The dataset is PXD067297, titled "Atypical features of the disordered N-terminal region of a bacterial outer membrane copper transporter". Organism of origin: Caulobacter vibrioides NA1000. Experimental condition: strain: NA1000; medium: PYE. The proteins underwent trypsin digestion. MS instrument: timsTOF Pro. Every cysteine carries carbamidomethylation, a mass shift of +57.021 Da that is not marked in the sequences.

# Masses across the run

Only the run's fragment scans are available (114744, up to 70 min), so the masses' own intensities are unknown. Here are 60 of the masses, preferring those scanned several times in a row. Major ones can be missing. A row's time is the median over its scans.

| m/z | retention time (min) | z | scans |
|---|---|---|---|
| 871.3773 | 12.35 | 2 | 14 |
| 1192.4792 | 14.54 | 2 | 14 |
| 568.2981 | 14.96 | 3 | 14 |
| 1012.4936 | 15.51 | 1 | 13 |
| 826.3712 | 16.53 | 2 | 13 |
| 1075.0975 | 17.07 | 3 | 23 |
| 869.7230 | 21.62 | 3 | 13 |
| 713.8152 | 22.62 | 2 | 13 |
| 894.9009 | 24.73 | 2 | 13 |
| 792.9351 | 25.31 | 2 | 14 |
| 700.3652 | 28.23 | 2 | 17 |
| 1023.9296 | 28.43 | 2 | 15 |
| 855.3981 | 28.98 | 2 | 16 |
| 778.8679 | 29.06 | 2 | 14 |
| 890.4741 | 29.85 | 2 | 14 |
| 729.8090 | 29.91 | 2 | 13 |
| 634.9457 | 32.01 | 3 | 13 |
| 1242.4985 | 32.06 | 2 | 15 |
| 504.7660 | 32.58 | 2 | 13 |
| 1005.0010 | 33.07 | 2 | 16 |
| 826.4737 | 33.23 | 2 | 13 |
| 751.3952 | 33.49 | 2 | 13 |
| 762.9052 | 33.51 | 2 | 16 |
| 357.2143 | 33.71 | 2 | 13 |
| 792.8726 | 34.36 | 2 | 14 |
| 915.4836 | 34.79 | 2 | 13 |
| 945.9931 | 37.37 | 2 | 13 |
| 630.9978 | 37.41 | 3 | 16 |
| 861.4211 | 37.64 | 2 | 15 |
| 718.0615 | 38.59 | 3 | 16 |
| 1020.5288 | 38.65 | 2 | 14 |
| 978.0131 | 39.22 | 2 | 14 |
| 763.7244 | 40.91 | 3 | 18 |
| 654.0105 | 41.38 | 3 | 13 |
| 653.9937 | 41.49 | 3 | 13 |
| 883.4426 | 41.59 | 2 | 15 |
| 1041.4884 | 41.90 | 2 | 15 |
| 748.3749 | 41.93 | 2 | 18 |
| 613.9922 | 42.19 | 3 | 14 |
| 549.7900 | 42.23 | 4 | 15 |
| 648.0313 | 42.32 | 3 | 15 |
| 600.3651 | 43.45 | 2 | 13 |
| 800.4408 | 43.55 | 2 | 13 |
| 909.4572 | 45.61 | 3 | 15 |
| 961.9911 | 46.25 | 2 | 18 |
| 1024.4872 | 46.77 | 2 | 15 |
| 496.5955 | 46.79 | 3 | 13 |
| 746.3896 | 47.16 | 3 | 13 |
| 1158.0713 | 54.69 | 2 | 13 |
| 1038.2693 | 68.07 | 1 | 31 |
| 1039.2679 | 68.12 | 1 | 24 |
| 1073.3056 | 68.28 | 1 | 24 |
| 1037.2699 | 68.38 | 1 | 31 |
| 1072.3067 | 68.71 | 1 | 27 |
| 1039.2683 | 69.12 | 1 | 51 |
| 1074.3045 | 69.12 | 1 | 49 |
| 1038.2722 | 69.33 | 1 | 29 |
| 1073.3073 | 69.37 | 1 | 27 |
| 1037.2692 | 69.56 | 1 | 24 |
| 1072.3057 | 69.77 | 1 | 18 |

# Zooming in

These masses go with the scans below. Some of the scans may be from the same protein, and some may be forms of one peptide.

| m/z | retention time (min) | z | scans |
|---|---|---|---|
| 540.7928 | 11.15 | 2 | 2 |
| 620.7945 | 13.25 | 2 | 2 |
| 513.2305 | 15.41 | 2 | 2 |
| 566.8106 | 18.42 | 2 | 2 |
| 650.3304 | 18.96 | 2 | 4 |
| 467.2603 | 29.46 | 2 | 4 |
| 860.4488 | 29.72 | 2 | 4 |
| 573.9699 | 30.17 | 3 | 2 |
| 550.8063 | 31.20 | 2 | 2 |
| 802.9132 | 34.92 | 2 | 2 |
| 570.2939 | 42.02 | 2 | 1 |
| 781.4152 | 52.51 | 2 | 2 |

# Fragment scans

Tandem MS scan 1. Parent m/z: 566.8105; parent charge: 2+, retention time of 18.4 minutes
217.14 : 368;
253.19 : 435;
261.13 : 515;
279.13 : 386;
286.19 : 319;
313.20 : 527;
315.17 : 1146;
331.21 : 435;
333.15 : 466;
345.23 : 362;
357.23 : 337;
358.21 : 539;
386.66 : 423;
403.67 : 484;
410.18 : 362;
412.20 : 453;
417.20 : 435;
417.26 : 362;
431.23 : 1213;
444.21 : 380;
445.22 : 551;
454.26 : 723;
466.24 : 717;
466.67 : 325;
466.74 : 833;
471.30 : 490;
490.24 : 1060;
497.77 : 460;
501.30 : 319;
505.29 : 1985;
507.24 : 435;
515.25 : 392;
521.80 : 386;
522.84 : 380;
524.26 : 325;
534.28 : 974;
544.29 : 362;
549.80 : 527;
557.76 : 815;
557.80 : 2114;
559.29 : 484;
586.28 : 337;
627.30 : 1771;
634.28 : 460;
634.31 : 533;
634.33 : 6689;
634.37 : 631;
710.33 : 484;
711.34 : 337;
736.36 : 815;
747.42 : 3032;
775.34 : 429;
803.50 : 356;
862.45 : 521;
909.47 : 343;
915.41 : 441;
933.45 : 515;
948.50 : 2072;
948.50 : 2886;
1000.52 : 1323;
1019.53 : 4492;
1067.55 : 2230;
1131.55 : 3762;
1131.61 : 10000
Assignments: y4+ at 505.29, y5+ +E at 634.33, y6+ +L at 747.42, y7++ +N at 431.23, y8+ +S at 948.50, y9+ +A at 1019.53, y2-NH3+ at 286.19, y8-NH3++ at 466.24, precursor-H2O++ at 557.80, internal-SNL at 315.17
Matches:
* LASNLEAMKR: 0.99
From: DUF4199 domain-containing protein (CCNA_01133, A0A0H3C5P5)

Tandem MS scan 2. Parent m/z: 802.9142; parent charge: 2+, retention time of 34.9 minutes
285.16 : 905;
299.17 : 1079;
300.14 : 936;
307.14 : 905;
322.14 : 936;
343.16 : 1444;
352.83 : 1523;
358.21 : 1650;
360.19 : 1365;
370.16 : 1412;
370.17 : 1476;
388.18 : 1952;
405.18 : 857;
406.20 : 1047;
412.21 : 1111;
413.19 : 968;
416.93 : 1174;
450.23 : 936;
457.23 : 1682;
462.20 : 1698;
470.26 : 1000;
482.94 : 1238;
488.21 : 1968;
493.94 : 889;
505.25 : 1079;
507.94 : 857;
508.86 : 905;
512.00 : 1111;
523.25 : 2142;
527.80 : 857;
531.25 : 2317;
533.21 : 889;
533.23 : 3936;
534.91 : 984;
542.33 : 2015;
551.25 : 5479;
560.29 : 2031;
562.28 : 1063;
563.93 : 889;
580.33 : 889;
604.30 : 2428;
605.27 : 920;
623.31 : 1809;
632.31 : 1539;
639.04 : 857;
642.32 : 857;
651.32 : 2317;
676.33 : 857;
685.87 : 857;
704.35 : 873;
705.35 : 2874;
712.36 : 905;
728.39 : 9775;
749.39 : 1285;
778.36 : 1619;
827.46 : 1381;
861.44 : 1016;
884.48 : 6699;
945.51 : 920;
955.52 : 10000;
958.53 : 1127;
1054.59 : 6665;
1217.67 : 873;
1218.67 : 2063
Assignments: y3+ +NPK at 358.21, y5+ +LA at 542.33, y7+ +AD at 728.39, y8+ +V at 827.46, y9+ +G at 884.48, y10+ +A at 955.52, y11+ +V at 1054.59, y11++ at 527.80, y12+ +Y at 1217.67, b5+ at 388.18, b6+ +Y at 551.25, b9+ +VAG at 778.36, b5-H2O+ at 370.17, b6-H2O+ at 533.23, b7-H2O+ at 632.31, a6+ at 523.25, internal-GTY at 322.14, internal-GVAD at 343.16
Matches:
* ATGGTYVAGVADLANPK: 0.99
From: Methyltransferase (CCNA_02340, A0A0H3CA74)

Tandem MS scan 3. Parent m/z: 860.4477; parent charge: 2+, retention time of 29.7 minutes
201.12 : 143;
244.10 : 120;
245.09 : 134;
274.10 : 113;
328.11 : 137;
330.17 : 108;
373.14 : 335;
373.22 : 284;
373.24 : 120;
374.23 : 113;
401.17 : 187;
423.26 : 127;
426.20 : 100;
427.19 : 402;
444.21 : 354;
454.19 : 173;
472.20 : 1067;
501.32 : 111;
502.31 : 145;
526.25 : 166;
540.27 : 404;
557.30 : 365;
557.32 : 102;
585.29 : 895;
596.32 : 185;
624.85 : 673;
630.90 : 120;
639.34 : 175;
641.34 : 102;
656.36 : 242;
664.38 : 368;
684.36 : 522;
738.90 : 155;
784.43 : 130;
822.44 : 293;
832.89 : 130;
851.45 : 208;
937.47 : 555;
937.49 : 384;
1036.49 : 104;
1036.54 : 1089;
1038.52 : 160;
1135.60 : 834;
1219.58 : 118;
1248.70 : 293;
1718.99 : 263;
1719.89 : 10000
Assignments: y3+ +PTR at 373.22, y4+ +K at 501.32, y5+ +Y at 664.38, y7+ +SA at 822.44, y8+ +D at 937.47, y9+ +V at 1036.54, y10+ +V at 1135.60, y11+ +L at 1248.70, y11++ at 624.85, y13++ +EV at 738.90, b3+ +AGD at 244.10, b4+ +E at 373.14, b5+ +V at 472.20, b6+ +L at 585.29, b7+ +V at 684.36, b12+ at 1219.58, b5-H2O+ at 454.19, b11-H2O+ at 1038.52, a5+ at 444.21, a6+ at 557.30, a7+ at 656.36, precursor-H2O++ at 851.45, precursor+ at 1719.89, internal-GDEV at 401.17
Matches:
* AGDEVLVVDSAYKPTR: 0.99
From: Cystathionine beta-lyase (CCNA_01491, A0A0H3C825)

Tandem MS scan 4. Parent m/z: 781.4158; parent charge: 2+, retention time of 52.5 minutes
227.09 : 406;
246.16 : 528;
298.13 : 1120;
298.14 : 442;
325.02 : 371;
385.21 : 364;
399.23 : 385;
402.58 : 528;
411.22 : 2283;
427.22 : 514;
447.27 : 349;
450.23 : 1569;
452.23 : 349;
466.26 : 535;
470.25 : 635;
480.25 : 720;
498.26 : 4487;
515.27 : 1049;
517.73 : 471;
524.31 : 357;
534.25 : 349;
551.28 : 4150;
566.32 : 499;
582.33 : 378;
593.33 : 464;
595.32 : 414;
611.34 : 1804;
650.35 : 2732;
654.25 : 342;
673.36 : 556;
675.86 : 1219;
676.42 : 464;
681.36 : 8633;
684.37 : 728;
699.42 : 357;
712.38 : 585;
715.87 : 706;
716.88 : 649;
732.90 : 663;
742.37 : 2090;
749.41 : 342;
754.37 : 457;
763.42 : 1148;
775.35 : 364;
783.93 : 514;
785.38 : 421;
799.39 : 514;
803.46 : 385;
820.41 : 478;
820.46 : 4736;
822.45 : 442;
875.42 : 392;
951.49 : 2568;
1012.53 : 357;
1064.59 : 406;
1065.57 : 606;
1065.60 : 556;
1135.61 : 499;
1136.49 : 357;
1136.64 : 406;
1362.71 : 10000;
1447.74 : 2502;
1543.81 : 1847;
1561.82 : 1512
Assignments: y4+ at 450.23, y5+ +T at 551.28, y6+ +V at 650.35, y7+ +L at 763.42, y8+ +G at 820.46, y9+ +M at 951.49, y10+ +L at 1064.59, y11+ +A at 1135.61, y13++ +PE at 681.36, b4+ at 427.22, b5+ +A at 498.26, b6+ +L at 611.34, b7+ +M at 742.37, b8+ +G at 799.39, y5-NH3+ at 534.25, y14-H2O++ at 715.87, b5-H2O+ at 480.25, b6-H2O+ at 593.33, a4+ at 399.23, precursor+ at 1561.82, internal-PEAL at 411.22
Matches:
* LSPEALMGLVTSSTR: 0.99
From: Cystathionine beta-lyase (CCNA_01491, A0A0H3C825)

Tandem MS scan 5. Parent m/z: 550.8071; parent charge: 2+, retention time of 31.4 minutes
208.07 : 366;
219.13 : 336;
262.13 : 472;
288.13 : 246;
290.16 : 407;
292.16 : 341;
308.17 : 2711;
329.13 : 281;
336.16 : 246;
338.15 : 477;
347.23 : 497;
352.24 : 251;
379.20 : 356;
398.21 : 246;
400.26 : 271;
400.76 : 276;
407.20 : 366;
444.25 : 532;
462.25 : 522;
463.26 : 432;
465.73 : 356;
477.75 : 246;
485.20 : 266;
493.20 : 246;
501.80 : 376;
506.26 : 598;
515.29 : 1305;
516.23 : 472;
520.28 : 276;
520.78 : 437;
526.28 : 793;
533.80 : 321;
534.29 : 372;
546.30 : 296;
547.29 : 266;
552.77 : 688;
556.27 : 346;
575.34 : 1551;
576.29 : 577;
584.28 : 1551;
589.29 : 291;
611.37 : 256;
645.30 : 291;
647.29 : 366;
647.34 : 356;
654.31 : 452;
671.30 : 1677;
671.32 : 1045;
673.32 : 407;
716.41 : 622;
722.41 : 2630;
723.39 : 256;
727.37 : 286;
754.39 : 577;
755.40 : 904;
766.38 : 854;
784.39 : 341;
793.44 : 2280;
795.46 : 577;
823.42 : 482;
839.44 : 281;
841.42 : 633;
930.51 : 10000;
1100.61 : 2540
Assignments: y3+ +SLK at 347.23, y4+ +D at 462.25, y5+ +L at 575.34, y6+ +F at 722.41, y7+ +A at 793.44, y8+ +H at 930.51, y9++ +V at 515.29, b3+ +AVH at 308.17, b4+ +A at 379.20, b5+ +F at 526.28, b7+ +LD at 754.39, b8+ +S at 841.42, y4-H2O+ at 444.25, b3-H2O+ at 290.16, b8-H2O+ at 823.42, precursor+ at 1100.61
Matches:
* AVHAFLDSLK: 0.99
From: Cystathionine beta-lyase (CCNA_01491, A0A0H3C825)

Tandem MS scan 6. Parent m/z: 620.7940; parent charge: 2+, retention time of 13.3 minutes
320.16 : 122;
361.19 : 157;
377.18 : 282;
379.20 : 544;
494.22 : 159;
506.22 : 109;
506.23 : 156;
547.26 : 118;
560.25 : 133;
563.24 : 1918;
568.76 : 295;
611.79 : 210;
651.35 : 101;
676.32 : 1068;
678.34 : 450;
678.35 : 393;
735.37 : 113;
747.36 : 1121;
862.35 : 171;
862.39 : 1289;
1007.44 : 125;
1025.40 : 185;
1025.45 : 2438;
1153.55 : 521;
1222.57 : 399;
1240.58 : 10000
Assignments: y3+ +SDR at 377.18, y4+ +E at 506.22, y5+ +G at 563.24, y6+ +I at 676.32, y7+ +A at 747.36, y8+ +D at 862.39, y9+ +Y at 1025.45, y10+ +K at 1153.55, b3+ +SKY at 379.20, b4+ +D at 494.22, b6+ +AI at 678.34, b7+ +G at 735.37, y9-H2O+ at 1007.44, y10-NH3++ at 568.76, b3-H2O+ at 361.19, b5-H2O+ at 547.26, precursor-H2O++ at 611.79, precursor+ at 1240.58
Matches:
* SKYDAIGESDR: 0.99
From: Methyltransferase (CCNA_02340, A0A0H3CA74)

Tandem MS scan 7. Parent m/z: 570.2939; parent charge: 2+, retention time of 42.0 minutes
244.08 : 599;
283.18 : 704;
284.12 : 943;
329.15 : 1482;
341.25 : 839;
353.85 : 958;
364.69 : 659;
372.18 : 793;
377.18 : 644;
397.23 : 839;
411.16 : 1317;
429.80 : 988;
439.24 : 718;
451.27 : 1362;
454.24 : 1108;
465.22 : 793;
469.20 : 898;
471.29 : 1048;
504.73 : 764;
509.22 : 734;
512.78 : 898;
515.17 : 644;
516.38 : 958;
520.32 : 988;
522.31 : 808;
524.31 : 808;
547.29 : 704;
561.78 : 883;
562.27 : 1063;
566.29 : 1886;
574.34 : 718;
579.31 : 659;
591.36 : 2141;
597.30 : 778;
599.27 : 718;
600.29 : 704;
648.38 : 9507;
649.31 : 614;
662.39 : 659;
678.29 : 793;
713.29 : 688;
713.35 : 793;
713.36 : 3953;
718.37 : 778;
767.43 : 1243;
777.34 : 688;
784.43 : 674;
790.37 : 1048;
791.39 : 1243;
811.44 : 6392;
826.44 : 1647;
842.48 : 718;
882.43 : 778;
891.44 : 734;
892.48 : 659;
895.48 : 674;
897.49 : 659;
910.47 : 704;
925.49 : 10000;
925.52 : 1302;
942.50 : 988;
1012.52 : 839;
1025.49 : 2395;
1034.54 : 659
Assignments: none made
Matches: not identified

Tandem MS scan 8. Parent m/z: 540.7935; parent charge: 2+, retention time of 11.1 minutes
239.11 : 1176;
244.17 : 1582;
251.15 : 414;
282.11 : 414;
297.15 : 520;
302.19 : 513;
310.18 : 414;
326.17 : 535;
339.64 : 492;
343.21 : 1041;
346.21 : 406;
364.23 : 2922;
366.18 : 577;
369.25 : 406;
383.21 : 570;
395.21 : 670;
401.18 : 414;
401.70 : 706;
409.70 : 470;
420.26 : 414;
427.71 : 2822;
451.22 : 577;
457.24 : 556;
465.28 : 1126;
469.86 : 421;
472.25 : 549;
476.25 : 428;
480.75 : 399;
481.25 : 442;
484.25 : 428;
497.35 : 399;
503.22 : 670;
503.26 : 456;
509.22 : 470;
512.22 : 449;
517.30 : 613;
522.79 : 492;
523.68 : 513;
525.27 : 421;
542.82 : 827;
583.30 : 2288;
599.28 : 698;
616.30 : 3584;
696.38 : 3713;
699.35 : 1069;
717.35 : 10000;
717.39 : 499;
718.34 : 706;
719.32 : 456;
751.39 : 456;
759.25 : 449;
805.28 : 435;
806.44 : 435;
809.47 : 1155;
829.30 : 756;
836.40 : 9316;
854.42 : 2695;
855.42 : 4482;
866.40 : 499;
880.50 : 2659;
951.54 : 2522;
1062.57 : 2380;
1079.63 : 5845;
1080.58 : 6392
Assignments: y3+ +PAR at 343.21, y4+ +E at 472.25, y6+ +GS at 616.30, y7+ +T at 717.35, y8++ +H at 427.71, y9++ +I at 484.25, b3+ +LIH at 364.23, y6-NH3+ at 599.28, y7-H2O+ at 699.35, y8-H2O+ at 836.40, precursor+ at 1080.58
Matches:
* LIHTGSEPAR: 0.99
From: Cystathionine beta-lyase (CCNA_01491, A0A0H3C825)
Probably mixed in: KAALIAEHAR (2+), giving y5+ at 583.30, y6+ at 696.38, y7+ at 809.47, y8+ at 880.50, y9+ at 951.54

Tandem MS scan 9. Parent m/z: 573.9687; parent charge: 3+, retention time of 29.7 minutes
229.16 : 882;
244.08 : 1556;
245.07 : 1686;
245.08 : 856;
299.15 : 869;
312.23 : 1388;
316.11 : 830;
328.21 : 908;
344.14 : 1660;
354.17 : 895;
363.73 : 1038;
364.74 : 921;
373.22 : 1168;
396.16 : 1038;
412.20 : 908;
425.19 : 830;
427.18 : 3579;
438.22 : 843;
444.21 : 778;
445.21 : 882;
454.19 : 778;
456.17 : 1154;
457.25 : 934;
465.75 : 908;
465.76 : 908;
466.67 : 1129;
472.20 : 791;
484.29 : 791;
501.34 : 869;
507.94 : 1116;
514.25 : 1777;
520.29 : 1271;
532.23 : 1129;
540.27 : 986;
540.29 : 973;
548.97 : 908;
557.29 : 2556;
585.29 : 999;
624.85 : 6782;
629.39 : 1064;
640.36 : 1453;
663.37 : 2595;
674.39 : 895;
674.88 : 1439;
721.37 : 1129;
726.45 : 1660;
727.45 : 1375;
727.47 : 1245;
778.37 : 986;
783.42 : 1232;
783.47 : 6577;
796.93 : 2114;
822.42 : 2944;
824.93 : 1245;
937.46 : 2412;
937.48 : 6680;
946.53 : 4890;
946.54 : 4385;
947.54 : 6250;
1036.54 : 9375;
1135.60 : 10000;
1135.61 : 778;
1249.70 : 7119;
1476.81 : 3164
The same neutral mass as scan 3, in a different charge state and at about the same time. Recurring here: that scan's b5+, b6+, y3+, y8+, y9+, y10+ and y11++.
Assignments: y3+ +PTR at 373.22, y8+ at 937.48, y9+ +V at 1036.54, y10+ +V at 1135.61, y11++ +L at 624.85, y12++ +V at 674.39, y13+ +E at 1476.81, y15++ +GD at 824.93, b5+ at 472.20, b6+ +L at 585.29, b8+ +VV at 783.42, y4-NH3+ at 484.29, b5-H2O+ at 454.19, a5+ at 444.21, internal-VLV at 312.23
Matches:
* AGDEVLVVDSAYKPTR: 0.99
From: Cystathionine beta-lyase (CCNA_01491, A0A0H3C825)
Probably mixed in: AEYGPQQILK (2+), giving y4+ at 501.34, y5+ at 629.39, y6+ at 726.45, y7+ at 783.47, y8+ at 946.54

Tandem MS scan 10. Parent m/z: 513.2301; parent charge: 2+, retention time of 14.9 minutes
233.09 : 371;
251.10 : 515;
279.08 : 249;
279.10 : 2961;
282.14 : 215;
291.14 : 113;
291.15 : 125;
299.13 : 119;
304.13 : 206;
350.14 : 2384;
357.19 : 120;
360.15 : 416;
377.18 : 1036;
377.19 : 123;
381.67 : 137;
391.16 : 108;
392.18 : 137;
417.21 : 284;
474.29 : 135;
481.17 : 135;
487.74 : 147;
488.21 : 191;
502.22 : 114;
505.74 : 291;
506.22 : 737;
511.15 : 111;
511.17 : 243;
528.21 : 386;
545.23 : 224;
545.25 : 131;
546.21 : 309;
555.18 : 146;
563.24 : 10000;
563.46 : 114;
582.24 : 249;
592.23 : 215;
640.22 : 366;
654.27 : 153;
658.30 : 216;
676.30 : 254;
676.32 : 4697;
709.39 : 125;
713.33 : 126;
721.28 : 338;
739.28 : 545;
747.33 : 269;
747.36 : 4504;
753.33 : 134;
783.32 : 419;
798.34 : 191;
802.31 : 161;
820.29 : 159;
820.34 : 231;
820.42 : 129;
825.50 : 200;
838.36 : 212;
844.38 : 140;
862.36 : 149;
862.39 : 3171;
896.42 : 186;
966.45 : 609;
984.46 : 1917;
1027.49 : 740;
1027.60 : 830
Compared with scan 6, this peptide measures about 215.13 Da lighter. Shared peaks include that scan's y3+, y4+, y5+, y6+, y7+ and y8+. Moved by the same mass: scan 6's b4+ to 279.10 (b2+ here).
Assignments: y3+ +SDR at 377.18, y4+ +E at 506.22, y5+ +G at 563.24, y6+ +I at 676.32, y7+ +A at 747.36, y8+ +D at 862.39, b2+ +YD at 279.10, b3+ +A at 350.14, y3-NH3+ at 360.15, y4-H2O+ at 488.21, y5-H2O+ at 545.23, y5-NH3+ at 546.21, y8-H2O+ at 844.38, a2+ at 251.10
Matches:
* YDAIGESDR: 0.99
From: Methyltransferase (CCNA_02340, A0A0H3CA74)

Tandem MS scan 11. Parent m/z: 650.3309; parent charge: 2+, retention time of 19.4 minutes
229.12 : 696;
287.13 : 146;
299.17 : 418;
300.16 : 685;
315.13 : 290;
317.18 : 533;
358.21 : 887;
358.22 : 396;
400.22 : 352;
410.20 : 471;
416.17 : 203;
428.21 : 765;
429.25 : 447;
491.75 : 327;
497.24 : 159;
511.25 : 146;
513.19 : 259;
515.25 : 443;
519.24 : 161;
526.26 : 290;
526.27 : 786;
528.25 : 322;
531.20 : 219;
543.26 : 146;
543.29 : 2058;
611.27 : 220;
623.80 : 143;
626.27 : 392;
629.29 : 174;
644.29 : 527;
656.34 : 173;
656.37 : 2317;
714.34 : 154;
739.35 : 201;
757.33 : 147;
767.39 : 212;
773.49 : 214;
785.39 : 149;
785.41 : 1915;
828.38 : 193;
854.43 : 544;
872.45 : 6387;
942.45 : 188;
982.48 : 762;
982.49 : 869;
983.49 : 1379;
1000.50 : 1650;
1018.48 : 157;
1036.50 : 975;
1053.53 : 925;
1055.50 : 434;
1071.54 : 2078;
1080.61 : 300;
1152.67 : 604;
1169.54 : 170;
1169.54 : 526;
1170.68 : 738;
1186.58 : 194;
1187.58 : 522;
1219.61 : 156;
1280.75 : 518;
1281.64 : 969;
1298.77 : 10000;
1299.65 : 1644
Assignments: y3+ +NPK at 358.21, y4+ +A at 429.25, y5+ +N at 543.29, y6+ +I at 656.37, y7+ +E at 785.41, y8+ +S at 872.45, y9+ +Q at 1000.50, y10+ +A at 1071.54, y11+ +D at 1186.58, b2+ +LD at 229.12, b3+ +A at 300.16, b4+ +Q at 428.21, b5+ +S at 515.25, b6+ +E at 644.29, b9+ +INA at 942.45, y5-NH3+ at 526.26, y8-H2O+ at 854.43, y9-H2O+ at 982.49, y9-NH3+ at 983.49, y9-H2O++ at 491.75, y10-H2O+ at 1053.53, y11-NH3+ at 1169.54, b4-H2O+ at 410.20, b5-H2O+ at 497.24, b6-H2O+ at 626.27, a4+ at 400.22, precursor+ at 1299.65, internal-AQS at 287.13, internal-INA at 299.17, internal-DAQ at 315.13
Matches:
* LDAQSEINANPK: 0.99
From: Methyltransferase (CCNA_02340, A0A0H3CA74)

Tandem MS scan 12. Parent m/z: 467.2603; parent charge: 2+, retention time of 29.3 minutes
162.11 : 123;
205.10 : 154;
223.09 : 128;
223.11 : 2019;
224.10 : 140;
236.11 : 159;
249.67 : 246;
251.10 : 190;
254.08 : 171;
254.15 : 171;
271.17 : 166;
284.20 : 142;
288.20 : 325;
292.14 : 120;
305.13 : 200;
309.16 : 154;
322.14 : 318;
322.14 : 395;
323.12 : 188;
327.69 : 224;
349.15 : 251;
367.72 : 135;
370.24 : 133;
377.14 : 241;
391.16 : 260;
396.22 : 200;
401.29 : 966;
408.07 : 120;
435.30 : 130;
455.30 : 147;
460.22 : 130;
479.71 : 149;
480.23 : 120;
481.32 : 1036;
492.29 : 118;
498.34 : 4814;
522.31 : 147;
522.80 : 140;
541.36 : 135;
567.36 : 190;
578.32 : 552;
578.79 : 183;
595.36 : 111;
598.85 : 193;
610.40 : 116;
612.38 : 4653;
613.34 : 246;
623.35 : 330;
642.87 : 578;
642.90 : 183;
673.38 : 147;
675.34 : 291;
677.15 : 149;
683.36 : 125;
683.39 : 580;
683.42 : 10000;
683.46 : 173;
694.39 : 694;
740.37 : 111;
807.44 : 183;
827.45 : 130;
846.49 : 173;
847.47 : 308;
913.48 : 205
Assignments: y2+ +LR at 288.20, y3+ +L at 401.29, y4+ +P at 498.34, y4++ at 249.67, y5+ +N at 612.38, y6+ +A at 683.42, y7+ +Y at 846.49, b2+ +SY at 251.10, b3+ +A at 322.14, y2-NH3+ at 271.17, y4-NH3+ at 481.32, y5-NH3+ at 595.36, a2+ at 223.11, internal-YAN at 349.15, internal-ANPL at 396.22
Matches:
* SYANPLLR: 0.99
From: DUF4199 domain-containing protein (CCNA_01133, A0A0H3C5P5)

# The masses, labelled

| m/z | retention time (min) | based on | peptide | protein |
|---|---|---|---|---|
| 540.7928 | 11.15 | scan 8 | LIHTGSEPAR | Cystathionine beta-lyase (A0A0H3C825) |
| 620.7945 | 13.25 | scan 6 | SKYDAIGESDR | Methyltransferase (A0A0H3CA74) |
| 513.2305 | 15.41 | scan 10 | YDAIGESDR | Methyltransferase (A0A0H3CA74) |
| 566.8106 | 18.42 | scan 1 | LASNLEAMKR | DUF4199 domain-containing protein (A0A0H3C5P5) |
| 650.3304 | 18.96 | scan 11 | LDAQSEINANPK | Methyltransferase (A0A0H3CA74) |
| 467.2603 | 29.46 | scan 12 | SYANPLLR | DUF4199 domain-containing protein (A0A0H3C5P5) |
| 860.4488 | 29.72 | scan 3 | AGDEVLVVDSAYKPTR | Cystathionine beta-lyase (A0A0H3C825) |
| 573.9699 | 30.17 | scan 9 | AGDEVLVVDSAYKPTR | Cystathionine beta-lyase (A0A0H3C825) |
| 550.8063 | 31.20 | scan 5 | AVHAFLDSLK | Cystathionine beta-lyase (A0A0H3C825) |
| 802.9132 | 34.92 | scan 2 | ATGGTYVAGVADLANPK | Methyltransferase (A0A0H3CA74) |
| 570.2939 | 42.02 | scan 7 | not assigned | - |
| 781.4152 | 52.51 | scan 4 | LSPEALMGLVTSSTR | Cystathionine beta-lyase (A0A0H3C825) |

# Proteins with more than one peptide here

- Scans 1 and 12: 2 peptides of DUF4199 domain-containing protein (CCNA_01133, A0A0H3C5P5). These scans cover residues 126-143 of its 176 residues.
- Scans 2, 6, 10 and 11: 4 peptides of Methyltransferase (CCNA_02340, A0A0H3CA74). These scans cover residues 86-102, 218-229 and 261-271 of its 280 residues.
- Scans 3, 4, 5, 8 and 9: 4 peptides of Cystathionine beta-lyase (CCNA_01491, A0A0H3C825). These scans cover residues 7-16, 91-106, 127-141 and 313-322 of its 386 residues.